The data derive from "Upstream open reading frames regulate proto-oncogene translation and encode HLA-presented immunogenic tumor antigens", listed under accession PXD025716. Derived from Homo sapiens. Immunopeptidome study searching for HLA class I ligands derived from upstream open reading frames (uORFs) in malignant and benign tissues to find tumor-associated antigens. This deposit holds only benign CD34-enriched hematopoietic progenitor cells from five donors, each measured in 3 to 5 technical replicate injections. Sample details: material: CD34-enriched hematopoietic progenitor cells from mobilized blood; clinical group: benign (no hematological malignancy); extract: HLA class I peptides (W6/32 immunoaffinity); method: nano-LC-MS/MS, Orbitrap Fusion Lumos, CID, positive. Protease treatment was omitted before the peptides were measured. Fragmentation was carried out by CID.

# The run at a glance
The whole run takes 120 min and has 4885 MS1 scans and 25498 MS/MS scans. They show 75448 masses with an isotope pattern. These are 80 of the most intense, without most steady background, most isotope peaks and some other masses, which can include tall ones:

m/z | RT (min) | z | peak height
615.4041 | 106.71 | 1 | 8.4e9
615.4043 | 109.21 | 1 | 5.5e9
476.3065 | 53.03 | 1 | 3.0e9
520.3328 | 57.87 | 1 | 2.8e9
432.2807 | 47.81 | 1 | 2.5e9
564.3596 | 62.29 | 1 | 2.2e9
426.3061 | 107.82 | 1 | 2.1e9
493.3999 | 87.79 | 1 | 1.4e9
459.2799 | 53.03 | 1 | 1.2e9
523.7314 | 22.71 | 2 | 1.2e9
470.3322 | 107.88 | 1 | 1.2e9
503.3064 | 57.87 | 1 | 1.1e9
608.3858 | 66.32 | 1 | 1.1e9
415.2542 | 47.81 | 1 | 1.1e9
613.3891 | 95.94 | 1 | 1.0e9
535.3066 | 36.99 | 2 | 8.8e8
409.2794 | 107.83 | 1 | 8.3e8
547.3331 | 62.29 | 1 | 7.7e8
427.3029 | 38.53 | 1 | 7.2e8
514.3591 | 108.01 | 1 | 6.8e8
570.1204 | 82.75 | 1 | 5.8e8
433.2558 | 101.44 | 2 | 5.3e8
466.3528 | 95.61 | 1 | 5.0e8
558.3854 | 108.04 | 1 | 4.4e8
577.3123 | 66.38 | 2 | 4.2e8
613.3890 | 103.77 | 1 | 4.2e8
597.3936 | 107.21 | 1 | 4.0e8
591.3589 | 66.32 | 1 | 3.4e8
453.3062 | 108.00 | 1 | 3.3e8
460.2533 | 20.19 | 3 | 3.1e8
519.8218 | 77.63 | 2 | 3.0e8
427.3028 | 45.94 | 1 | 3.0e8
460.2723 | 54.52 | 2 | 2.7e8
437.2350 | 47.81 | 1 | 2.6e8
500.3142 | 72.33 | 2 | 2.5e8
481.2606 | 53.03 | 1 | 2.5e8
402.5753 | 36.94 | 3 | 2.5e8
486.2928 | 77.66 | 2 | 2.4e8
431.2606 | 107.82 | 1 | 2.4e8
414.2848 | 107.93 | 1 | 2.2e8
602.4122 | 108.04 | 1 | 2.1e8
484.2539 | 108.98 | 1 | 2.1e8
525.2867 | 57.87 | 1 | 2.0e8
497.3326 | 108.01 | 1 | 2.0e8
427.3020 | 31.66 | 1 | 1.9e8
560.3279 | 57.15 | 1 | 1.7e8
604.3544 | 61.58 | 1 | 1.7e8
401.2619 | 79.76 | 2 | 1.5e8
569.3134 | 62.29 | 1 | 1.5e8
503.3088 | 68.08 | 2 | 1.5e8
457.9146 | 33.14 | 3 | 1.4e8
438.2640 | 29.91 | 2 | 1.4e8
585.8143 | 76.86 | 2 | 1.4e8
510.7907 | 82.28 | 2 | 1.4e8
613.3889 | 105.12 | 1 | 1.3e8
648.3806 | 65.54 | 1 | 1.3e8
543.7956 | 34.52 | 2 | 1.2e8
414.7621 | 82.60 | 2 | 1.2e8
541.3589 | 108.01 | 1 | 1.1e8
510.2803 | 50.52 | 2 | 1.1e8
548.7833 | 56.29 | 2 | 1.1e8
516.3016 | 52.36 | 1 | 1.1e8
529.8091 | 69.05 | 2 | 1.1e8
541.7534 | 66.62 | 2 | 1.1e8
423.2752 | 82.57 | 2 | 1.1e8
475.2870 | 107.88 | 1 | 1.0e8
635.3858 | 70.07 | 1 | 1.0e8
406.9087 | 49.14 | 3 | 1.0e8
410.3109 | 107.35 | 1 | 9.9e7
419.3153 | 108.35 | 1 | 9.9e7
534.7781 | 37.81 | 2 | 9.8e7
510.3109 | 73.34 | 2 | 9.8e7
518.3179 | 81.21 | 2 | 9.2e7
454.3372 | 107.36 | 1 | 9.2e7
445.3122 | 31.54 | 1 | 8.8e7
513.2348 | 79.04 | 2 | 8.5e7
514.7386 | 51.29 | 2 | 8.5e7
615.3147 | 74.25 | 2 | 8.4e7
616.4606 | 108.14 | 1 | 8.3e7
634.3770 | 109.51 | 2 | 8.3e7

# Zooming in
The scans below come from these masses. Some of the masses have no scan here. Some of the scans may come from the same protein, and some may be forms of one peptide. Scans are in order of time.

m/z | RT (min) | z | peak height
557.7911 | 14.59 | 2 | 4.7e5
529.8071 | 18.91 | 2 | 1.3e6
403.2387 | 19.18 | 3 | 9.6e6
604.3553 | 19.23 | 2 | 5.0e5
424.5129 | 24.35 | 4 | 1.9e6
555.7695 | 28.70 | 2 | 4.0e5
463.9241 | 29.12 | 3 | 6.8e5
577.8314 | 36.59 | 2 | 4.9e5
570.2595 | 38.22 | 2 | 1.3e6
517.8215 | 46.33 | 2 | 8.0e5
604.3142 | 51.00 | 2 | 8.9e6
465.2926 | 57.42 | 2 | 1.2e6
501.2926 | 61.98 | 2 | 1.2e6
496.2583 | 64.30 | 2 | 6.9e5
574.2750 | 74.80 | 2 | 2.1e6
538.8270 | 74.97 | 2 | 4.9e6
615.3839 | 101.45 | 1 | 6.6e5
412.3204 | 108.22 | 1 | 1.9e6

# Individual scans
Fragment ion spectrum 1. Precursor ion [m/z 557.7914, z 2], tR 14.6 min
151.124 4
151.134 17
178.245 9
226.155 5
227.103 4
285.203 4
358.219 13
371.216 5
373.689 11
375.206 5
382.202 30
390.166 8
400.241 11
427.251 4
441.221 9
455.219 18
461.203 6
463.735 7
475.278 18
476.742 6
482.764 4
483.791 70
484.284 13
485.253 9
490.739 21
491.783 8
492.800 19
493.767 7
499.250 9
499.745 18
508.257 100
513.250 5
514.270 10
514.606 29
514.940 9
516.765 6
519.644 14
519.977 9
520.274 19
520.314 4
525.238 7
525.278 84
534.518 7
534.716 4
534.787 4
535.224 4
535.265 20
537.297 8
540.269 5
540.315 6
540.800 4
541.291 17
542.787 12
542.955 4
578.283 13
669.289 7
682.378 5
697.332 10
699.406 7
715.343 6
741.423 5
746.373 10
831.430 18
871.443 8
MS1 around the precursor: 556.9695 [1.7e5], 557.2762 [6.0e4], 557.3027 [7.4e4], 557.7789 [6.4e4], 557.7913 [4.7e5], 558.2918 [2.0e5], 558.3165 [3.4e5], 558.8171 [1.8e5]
Assigned peaks: y5 578.283, y6 +H 715.343, y7 +R 871.443, y8^2 +R 514.270, b3 +SRR 400.241, b4 +H 537.297, b6^2 +PE 382.202, b7^2 +Y 463.735, b8^2 +A 499.250, y6-H2O 697.332, b4-NH3 520.274, b6-NH3 746.373, b6-NH3^2 373.689, b7-NH3^2 455.219, b8-NH3^2 490.739, int(PEY) 390.166, int(PEYA) 461.203
Candidate sequences: {"SRRHPEYAV": "near certain"}
From: Albumin (ALB, P02769, Bos taurus), a common contaminant

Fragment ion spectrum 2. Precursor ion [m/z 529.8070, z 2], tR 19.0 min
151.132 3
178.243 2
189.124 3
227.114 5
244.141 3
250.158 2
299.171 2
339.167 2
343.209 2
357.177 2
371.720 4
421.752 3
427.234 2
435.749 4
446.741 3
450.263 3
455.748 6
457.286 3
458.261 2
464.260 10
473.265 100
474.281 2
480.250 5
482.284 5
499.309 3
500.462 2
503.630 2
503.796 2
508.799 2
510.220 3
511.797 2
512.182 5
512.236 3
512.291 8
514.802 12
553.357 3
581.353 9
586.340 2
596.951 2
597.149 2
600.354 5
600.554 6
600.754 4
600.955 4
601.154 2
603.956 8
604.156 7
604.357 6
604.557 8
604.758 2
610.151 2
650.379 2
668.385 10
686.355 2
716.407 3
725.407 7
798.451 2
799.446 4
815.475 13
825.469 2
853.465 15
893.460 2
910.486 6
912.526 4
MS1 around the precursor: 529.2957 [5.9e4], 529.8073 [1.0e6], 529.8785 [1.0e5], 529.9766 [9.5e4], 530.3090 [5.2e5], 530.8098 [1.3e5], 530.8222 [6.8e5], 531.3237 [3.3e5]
Assigned peaks: y2 +GL 189.124, y7 716.407, y8 +V 815.475, b2 +SR 244.141, b3 +V 343.209, b4 +R 499.309, b7^2 +VSG 371.720, b8^2 +Q 435.749, b9^2 +G 464.260, y3-H2O 299.171, y4-NH3 357.177, y8-NH3 798.451, b2-NH3 227.114, b4-NH3 482.284, b5-NH3 581.353, b6-NH3 668.385, b7-NH3 725.407, b8-NH3 853.465, b8-NH3^2 427.234, b9-NH3 910.486, b9-NH3^2 455.748
Candidate sequences: {"SRVRVSGQGL": "near certain"}
From: Filamin-A (FLNA, P21333)

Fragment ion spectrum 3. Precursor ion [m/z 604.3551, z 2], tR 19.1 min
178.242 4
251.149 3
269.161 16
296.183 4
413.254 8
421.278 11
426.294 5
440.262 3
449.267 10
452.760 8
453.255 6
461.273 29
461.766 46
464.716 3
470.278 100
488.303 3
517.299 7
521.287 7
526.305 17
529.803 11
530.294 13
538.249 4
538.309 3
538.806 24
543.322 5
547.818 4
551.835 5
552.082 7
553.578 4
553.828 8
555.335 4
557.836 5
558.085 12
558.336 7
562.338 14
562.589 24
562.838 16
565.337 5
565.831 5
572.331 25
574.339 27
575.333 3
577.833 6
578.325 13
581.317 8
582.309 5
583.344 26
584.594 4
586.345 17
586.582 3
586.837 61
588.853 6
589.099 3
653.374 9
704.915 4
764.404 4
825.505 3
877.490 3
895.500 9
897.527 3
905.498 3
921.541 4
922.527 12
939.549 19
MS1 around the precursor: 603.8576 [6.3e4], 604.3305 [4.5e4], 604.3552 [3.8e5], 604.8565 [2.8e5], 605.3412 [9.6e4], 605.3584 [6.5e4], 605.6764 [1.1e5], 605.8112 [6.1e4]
Assigned peaks: y2 +HL 269.161, y5 +RLD 653.374, y7 +LE 895.500, y8^2 +R 526.305, b3 +RRL 426.294, b4 +E 555.335, b7 +RLD 939.549, b7^2 470.278, b8^2 +H 538.806, y2-H2O 251.149, y6-H2O 764.404, y7-H2O 877.490, y8-H2O^2 517.299, b2-NH3 296.183, b4-NH3 538.309, b7-H2O 921.541, b7-NH3 922.527, b7-H2O^2 461.273, b7-NH3^2 461.766, b8-H2O^2 529.803, b8-NH3^2 530.294
Candidate sequences: {"RRLERLDHL": "near certain"}
From: Alpha-actinin-1 (ACTN1, P12814) (or a close relative)

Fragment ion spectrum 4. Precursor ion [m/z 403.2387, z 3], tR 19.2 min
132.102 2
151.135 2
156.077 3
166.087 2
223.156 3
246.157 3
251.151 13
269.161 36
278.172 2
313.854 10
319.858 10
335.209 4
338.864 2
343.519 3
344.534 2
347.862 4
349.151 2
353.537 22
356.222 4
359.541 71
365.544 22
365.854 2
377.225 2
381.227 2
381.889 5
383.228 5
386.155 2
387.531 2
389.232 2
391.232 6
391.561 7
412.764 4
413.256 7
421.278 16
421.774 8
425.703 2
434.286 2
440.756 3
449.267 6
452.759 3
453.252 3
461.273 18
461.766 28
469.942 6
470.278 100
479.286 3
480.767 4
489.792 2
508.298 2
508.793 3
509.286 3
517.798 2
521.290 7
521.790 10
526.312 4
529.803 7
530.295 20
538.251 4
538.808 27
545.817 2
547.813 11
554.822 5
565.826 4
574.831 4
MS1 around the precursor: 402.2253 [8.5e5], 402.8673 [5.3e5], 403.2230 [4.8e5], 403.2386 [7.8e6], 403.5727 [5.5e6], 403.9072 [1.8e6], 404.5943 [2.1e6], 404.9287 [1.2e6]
Same neutral mass as scan 3, at another charge and at about the same time. Recurring here: that scan's b7^2, b8^2 and y2.
Assigned peaks: y1 +L 132.102, y2 +H 269.161, b4^2 278.172, b5^2 +R 356.222, b6^2 +L 412.764, b7^2 +D 470.278, b8^2 +H 538.808, y2-H2O 251.151, b7-H2O^2 461.273, b7-NH3^2 461.766, b8-H2O^2 529.803, b8-NH3^2 530.295
Candidate sequences: {"RRLERLDHL": "near certain"}
From: Alpha-actinin-1 (ACTN1, P12814) (or a close relative)

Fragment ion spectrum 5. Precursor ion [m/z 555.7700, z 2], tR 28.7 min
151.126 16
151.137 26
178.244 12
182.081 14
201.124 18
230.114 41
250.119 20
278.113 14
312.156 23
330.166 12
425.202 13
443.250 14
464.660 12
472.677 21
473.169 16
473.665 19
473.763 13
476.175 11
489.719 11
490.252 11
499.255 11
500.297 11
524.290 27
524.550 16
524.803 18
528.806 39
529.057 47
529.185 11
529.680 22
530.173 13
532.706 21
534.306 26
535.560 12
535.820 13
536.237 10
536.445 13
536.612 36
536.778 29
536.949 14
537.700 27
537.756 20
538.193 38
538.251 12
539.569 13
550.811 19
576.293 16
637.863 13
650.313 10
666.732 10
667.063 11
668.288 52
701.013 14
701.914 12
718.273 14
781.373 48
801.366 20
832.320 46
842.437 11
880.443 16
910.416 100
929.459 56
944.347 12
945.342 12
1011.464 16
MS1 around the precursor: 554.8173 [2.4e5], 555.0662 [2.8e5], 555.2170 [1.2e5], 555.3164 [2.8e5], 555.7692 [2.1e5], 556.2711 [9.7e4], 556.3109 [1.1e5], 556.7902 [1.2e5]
Assigned peaks: y1 +Y 182.081, y3 +DK 425.202, y5 +DQ 668.288, y6 +I 781.373, y7 +E 910.416, y8 +T 1011.464, b2 +VT 201.124, b3 +E 330.166, b4 +I 443.250, b7 +DQD 801.366, b8 +K 929.459, y4-NH3 536.237, b3-H2O 312.156
Candidate sequences: {"VTEIDQDKY": "near certain"}
From: Filamin-A (FLNA, P21333)

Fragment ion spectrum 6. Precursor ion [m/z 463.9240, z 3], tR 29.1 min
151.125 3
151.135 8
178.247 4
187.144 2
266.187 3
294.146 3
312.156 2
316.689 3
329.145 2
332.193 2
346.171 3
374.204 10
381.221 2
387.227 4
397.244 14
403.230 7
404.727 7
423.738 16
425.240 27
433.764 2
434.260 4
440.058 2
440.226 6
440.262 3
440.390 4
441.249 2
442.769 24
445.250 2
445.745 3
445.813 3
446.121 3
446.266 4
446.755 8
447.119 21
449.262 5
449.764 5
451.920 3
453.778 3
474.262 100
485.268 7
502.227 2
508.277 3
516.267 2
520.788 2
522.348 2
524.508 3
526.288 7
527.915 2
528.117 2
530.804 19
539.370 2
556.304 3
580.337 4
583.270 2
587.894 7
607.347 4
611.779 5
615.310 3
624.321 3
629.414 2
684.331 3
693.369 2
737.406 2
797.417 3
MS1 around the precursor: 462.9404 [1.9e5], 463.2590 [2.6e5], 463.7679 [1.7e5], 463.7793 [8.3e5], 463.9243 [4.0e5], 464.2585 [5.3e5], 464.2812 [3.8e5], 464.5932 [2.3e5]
Assigned peaks: y4 332.193, y5 +A 403.230, y7^2 +TK 316.689, y8^2 +D 374.204, y9^2 +V 423.738, y10^2 +T 474.262, y11^2 +I 530.804, y12^2 +V 580.337, y12^3 387.227, b3-H2O 312.156, b4-H2O 425.240, b5-H2O 526.288, b9-H2O^2 485.268, b10-H2O^2 520.788, b11-H2O^2 556.304
Candidate sequences: {"ETVITVDTKAAGKG": "near certain"}
From: Filamin-A (FLNA, P21333)

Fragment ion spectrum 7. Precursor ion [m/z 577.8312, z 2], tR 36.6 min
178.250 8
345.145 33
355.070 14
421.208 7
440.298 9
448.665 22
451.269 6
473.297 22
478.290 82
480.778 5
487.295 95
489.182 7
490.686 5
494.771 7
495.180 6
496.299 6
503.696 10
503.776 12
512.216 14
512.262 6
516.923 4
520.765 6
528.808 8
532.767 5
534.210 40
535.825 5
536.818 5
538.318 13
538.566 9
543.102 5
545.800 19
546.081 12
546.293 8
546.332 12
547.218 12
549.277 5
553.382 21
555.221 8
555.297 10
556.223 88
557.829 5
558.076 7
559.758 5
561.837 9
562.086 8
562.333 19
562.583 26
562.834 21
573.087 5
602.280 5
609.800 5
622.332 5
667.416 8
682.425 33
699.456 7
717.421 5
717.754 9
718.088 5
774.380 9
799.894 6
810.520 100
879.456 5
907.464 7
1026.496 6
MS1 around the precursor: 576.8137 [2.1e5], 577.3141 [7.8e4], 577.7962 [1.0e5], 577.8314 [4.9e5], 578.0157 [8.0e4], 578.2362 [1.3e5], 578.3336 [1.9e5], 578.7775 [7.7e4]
Assigned peaks: y2 +YY 345.145, y4 +EK 602.280, b4 440.298, b5 +I 553.382, b6 +E 682.425, b7 +K 810.520, b8^2 +Y 487.295, b8-H2O^2 478.290, int(EKY) 421.208
Candidate sequences: {"ARVIIEKYY": "near certain"}
From: Small ribosomal subunit protein eS17 (RPS17, P08708)

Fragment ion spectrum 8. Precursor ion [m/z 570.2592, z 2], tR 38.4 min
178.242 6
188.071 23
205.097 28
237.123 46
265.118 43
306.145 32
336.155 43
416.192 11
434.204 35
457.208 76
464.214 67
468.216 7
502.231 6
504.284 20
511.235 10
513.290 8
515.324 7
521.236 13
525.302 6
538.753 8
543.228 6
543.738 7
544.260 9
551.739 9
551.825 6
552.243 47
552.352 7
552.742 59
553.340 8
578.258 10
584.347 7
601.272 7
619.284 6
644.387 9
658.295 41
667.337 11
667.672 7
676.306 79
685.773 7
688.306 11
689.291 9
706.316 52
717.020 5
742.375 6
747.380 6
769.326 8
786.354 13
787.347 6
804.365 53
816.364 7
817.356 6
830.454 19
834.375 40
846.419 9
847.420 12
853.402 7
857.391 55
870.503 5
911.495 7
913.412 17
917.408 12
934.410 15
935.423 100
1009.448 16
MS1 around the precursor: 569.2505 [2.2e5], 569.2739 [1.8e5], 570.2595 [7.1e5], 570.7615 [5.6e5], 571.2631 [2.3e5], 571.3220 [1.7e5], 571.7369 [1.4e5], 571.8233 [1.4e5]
Assigned peaks: y1 +W 205.097, y2 +T 306.145, y3 +Q 434.204, y5 +GQ 619.284, y6 +G 676.306, y7 +Q 804.365, b2 +TY 265.118, b3 +A 336.155, b4 +Q 464.214, b5 +G 521.236, b6 +G 578.258, b7 +Q 706.316, b8 +Q 834.375, b9 +T 935.423, y3-H2O 416.192, y5-H2O 601.272, y6-H2O 658.295, y7-H2O 786.354, y8-H2O 857.391, b7-H2O 688.306, b7-NH3 689.291, b8-H2O 816.364, b8-NH3 817.356, b9-H2O 917.408, a2 237.123
Candidate sequences: {"TYAQGGQQTW": "near certain"}
From: Filamin-A (FLNA, P21333)

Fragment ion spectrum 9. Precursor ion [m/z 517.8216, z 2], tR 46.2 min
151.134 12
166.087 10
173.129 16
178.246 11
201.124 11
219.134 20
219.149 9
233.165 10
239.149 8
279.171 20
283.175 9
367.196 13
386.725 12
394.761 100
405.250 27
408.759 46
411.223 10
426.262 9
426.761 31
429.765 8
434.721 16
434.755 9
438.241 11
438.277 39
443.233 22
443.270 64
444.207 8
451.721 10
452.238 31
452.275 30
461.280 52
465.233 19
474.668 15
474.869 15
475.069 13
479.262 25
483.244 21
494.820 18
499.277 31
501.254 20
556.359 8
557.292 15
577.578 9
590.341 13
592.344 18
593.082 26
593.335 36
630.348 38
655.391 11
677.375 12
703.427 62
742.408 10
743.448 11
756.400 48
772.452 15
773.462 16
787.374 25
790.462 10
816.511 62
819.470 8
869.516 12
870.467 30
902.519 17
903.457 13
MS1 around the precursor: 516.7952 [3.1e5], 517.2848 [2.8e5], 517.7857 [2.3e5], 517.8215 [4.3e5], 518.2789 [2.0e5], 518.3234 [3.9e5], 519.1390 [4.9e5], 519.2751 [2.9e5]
Assigned peaks: y2 +SI 219.134, b4 443.270, b5 +F 590.341, b6 +I 703.427, b7 +L 816.511, b7^2 408.759, b8^2 +S 452.275, y2-H2O 201.124
Candidate sequences: {"TRGKFILSI": "near certain"}
From: Superkiller complex protein 8 (SKIC8, Q9GZS3)
Probable second peptide in the scan: SENLLGKQF, charge 2, m/z 518.28; its peaks: y1 166.087, b4 444.207, y4 479.262, b5 557.292, y5 592.344, b7 742.408, y7 819.470, b8 870.467

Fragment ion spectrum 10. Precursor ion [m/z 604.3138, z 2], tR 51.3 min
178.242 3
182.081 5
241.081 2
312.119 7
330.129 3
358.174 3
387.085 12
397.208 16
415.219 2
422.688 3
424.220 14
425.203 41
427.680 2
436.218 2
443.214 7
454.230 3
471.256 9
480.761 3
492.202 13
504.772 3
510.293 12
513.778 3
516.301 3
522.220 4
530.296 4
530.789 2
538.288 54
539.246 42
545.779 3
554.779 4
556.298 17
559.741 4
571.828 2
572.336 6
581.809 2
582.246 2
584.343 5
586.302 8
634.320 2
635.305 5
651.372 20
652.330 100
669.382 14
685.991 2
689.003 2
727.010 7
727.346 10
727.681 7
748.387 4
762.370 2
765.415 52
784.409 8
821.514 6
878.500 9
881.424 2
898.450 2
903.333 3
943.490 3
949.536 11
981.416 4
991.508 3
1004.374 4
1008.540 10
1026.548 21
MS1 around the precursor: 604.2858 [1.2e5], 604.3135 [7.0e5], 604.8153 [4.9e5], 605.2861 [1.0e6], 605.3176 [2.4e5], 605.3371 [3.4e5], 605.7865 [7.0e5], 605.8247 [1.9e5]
Assigned peaks: y1 +Y 182.081, y3 +NK 424.220, y4 +D 539.246, y5 +L 652.330, y6 +I 765.415, y7 +L 878.500, y8 +A 949.536, b3 +EEA 330.129, b4 +L 443.214, b5 +I 556.298, b6 +L 669.382, b7 +D 784.409, b8 +N 898.450, b9 +K 1026.548, b9^2 513.778, y4-NH3 522.220, y5-H2O 634.320, y5-NH3 635.305, y6-NH3 748.387, y9-H2O^2 530.789, b2-H2O 241.081, b3-H2O 312.119, b4-H2O 425.203, b5-H2O 538.288, b6-H2O 651.372, b8-NH3 881.424, b9-H2O 1008.540, b9-H2O^2 504.772, a4 415.219, int(DNK) 358.174, int(LDNK) 471.256
Candidate sequences: {"EEALILDNKY": "near certain"}
From: Spectrin alpha chain, non-erythrocytic 1 (SPTAN1, Q13813)

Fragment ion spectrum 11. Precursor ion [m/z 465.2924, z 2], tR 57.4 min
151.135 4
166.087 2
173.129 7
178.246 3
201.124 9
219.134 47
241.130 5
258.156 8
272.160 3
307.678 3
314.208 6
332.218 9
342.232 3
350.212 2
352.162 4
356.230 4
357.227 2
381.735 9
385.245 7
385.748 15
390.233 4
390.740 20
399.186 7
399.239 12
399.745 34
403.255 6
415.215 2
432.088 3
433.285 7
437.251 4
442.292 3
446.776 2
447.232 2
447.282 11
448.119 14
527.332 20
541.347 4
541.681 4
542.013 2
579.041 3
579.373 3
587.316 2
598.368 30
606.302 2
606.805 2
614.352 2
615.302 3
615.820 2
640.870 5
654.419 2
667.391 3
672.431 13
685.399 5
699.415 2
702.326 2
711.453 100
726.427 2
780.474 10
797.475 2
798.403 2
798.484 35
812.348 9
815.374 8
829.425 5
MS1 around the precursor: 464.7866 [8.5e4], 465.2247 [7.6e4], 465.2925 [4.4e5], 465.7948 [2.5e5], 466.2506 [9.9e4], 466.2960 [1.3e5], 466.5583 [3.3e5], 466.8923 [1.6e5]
Assigned peaks: y2 +SL 219.134, y3 +L 332.218, y4 +A 403.255, y7 +VGL 672.431, b2 +TR 258.156, b3 +V 357.227, b5 +GL 527.332, b6 +A 598.368, b7 +L 711.453, b7^2 356.230, b8 +S 798.484, b8^2 399.745, y2-H2O 201.124, y3-H2O 314.208, y4-H2O 385.245, y7-H2O 654.419, b2-NH3 241.130, b8-H2O 780.474, b8-H2O^2 390.740, int(ALS) 272.160
Candidate sequences: {"TRVGLALSL": "near certain"}
From: Adhesion G protein-coupled receptor E5 (ADGRE5, P48960)

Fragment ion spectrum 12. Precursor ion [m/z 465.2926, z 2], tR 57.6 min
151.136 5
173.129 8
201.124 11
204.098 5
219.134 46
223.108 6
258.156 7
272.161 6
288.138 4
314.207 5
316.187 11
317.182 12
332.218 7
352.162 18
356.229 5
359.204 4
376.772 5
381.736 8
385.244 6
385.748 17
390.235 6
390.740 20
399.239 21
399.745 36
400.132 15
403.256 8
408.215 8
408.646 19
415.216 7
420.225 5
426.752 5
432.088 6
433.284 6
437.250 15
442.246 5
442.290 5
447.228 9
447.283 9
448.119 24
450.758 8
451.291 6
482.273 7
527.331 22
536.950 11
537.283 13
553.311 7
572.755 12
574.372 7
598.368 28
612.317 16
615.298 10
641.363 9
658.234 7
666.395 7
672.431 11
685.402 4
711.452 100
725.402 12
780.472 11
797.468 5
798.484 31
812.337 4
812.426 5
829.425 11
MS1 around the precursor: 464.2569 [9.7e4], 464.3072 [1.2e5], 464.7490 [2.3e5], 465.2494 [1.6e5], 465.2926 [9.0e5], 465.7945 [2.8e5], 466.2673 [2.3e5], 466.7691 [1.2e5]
The same precursor as scan 11 and at about the same time. Shared peaks include scan 11's b7, b7^2, b8, b8^2, y2, y3, y4 and y7.
Assigned peaks: y2 +SL 219.134, y3 +L 332.218, y4 +A 403.256, y7 +VGL 672.431, b2 +TR 258.156, b5 +VGL 527.331, b6 +A 598.368, b7 +L 711.452, b7^2 356.229, b8 +S 798.484, b8^2 399.745, y2-H2O 201.124, y3-H2O 314.207, y4-H2O 385.244, b8-H2O 780.472, b8-H2O^2 390.740, int(ALS) 272.161
Candidate sequences: {"TRVGLALSL": "near certain"}
From: Adhesion G protein-coupled receptor E5 (ADGRE5, P48960)

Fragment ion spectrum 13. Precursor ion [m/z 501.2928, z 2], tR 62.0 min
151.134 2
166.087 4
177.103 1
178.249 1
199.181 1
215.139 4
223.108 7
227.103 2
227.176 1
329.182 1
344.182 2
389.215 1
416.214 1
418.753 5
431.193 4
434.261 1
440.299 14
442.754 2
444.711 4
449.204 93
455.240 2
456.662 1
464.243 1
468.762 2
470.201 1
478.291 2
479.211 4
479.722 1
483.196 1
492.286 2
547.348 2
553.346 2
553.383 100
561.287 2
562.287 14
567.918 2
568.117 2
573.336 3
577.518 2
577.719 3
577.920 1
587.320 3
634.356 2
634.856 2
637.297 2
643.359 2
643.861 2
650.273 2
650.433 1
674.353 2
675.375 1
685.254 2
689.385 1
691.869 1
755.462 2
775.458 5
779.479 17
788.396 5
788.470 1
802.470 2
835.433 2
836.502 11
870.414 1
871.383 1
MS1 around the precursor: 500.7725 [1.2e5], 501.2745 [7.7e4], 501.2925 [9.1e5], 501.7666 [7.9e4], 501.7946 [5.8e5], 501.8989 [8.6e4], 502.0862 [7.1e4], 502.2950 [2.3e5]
Assigned peaks: y1 +F 166.087, y2 +G 223.108, y4 +PE 449.204, y5 +L 562.287, y6 +L 675.375, b4 440.299, b5 +L 553.383, b6 +P 650.433, b7 +E 779.479, b8 +G 836.502, b8^2 418.753, y4-H2O 431.193, precursor-H2O^2 492.286, int(IL-CO) 199.181, int(PE) 227.103, int(IL) 227.176
Candidate sequences: {"GRILLPEGF": "near certain"}
From: WD repeat-containing protein 81 (WDR81, Q562E7)

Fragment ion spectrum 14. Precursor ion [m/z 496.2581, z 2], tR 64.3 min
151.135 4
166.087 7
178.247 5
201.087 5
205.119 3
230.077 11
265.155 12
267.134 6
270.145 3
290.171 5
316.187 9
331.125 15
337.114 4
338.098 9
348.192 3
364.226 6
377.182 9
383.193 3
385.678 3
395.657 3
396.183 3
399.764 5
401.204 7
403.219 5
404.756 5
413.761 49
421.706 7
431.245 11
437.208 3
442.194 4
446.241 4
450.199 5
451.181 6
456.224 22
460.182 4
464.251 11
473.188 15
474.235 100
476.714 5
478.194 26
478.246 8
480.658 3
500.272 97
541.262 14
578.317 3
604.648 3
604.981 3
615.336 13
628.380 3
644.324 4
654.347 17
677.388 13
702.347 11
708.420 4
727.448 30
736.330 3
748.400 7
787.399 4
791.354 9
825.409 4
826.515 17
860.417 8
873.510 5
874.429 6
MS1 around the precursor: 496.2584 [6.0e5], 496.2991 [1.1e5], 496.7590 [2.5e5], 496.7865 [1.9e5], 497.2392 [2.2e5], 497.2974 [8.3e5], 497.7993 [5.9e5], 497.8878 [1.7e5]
Assigned peaks: y2 +SV 205.119, y4 +PT 403.219, y5 +P 500.272, y7 +GS 644.324, b3 +SLF 348.192, b8 787.399, b9 +S 874.429, b5-H2O 474.235, int(SPPT) 383.193
Candidate sequences: {"SLFGSPPTSV": "very likely"}
Probable second peptide in the scan: NYVPEVSAL, charge 2, m/z 496.26; its peaks: y3 290.171, b3 377.182, y6 615.336, b6 702.347, b8 860.417

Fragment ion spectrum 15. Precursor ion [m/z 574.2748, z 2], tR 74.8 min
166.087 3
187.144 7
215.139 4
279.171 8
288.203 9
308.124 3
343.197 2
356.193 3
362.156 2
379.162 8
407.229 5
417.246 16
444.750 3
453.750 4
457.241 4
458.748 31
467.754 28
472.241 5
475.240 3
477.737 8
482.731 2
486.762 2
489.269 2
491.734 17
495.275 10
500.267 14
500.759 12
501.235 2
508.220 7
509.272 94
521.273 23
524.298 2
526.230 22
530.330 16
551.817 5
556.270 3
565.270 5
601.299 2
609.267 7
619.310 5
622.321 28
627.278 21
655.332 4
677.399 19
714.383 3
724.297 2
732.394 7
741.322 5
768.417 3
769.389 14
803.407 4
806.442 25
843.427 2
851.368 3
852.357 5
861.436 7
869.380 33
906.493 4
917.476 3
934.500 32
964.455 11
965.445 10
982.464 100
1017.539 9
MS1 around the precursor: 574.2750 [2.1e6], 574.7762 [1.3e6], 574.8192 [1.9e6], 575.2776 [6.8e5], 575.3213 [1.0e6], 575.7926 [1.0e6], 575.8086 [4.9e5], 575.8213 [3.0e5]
Assigned peaks: y1 +F 166.087, y2 +I 279.171, y3 +Q 407.229, y4 +N 521.273, y5 +T 622.321, y6 +F 769.389, b3 +SYG 308.124, b4 +A 379.162, b5 +F 526.230, b6 +T 627.278, b7 +N 741.322, b8 +Q 869.380, b9 +I 982.464, b5-H2O 508.220, b6-H2O 609.267, b7-NH3 724.297, b8-H2O 851.368, b8-NH3 852.357, b9-H2O 964.455, b9-NH3 965.445, precursor-H2O^2 565.270, int(NQI) 356.193, int(TNQI) 457.241
Candidate sequences: {"SYGAFTNQIF": "near certain"}
From: Arf-GAP with SH3 domain, ANK repeat and PH domain-containing protein 1 (ASAP1, Q9ULH1)
Probable second peptide in the scan: TLQEFLERI, charge 2, m/z 574.82; its peaks: b2 215.139, y2 288.203, b3 343.197, y3 417.246, b4 472.241, y4 530.330, b5 619.310, y5 677.399, b6 732.394, y6 806.442, b7 861.436, y7 934.500, b8 1017.539

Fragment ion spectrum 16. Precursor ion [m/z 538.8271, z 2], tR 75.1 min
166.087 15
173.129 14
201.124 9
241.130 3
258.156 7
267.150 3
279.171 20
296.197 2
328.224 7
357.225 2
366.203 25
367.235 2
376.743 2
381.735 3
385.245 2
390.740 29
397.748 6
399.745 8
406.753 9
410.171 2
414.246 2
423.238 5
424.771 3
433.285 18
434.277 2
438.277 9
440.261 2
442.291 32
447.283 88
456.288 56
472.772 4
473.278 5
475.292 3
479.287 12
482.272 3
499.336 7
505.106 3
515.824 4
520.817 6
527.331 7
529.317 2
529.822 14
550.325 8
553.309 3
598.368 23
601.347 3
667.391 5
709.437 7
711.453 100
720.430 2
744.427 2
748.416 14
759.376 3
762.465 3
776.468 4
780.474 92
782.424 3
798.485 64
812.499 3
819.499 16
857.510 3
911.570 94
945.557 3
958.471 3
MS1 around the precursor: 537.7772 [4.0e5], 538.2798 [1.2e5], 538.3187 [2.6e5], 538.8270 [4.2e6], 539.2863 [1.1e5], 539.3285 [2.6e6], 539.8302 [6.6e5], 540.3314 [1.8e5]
Against scan 12, this peptide measures about 147.07 Da heavier. The peaks in common include scan 12's b2, b5, b6, b7, b8 and b8^2. Shifted by that mass: scan 12's y2 to 366.203 (y3 here), y3 to 479.287 (y4 here), y4 to 550.325 (y5 here), y7 to 819.499 (y8 here).
Assigned peaks: y1 +F 166.087, y2 +L 279.171, y3 +S 366.203, y4 +L 479.287, y5 +A 550.325, y7 +GL 720.430, y8 +V 819.499, b2 +TR 258.156, b3 +V 357.225, b4 +G 414.246, b5 +L 527.331, b6 +A 598.368, b7 +L 711.453, b8 +S 798.485, b8^2 399.745, b9 +L 911.570, b9^2 456.288, b2-NH3 241.130, b8-H2O 780.474, b8-H2O^2 390.740, b9-H2O^2 447.283, a5 499.336, precursor-H2O^2 529.822, int(LS-CO) 173.129, int(LS) 201.124, int(LALS) 385.245
Candidate sequences: {"TRVGLALSLF": "near certain"}
From: Adhesion G protein-coupled receptor E5 (ADGRE5, P48960)

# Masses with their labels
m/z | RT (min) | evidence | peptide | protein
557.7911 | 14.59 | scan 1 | SRRHPEYAV | ALB of Bos taurus, a contaminant
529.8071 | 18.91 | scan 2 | SRVRVSGQGL | FLNA
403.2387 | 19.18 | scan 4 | RRLERLDHL | ACTN1 (or a close relative)
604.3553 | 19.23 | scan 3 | RRLERLDHL | ACTN1 (or a close relative)
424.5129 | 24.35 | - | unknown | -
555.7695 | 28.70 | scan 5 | VTEIDQDKY | FLNA
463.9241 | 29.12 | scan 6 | ETVITVDTKAAGKG | FLNA
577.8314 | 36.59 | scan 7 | ARVIIEKYY | RPS17
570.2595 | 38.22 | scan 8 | TYAQGGQQTW | FLNA
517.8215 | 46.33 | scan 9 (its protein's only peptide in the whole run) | TRGKFILSI | SKIC8 (rests on one peptide)
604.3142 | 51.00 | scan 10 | EEALILDNKY | SPTAN1
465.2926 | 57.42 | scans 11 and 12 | TRVGLALSL | ADGRE5
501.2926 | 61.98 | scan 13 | GRILLPEGF | WDR81
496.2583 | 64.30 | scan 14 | SLFGSPPTSV | -
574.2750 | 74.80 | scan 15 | SYGAFTNQIF | ASAP1
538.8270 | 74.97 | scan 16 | TRVGLALSLF | ADGRE5
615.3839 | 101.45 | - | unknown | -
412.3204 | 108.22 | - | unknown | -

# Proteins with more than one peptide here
- Scans 2, 5, 6 and 8: 4 peptides of Filamin-A (FLNA, P21333). These scans cover residues 1669-1682, 1762-1771, 2048-2057 and 2380-2388 of its 2647 residues.
- Scans 11, 12 and 16: 2 peptides of Adhesion G protein-coupled receptor E5 (ADGRE5, P48960). These scans cover residues 551-560 of its 835 residues.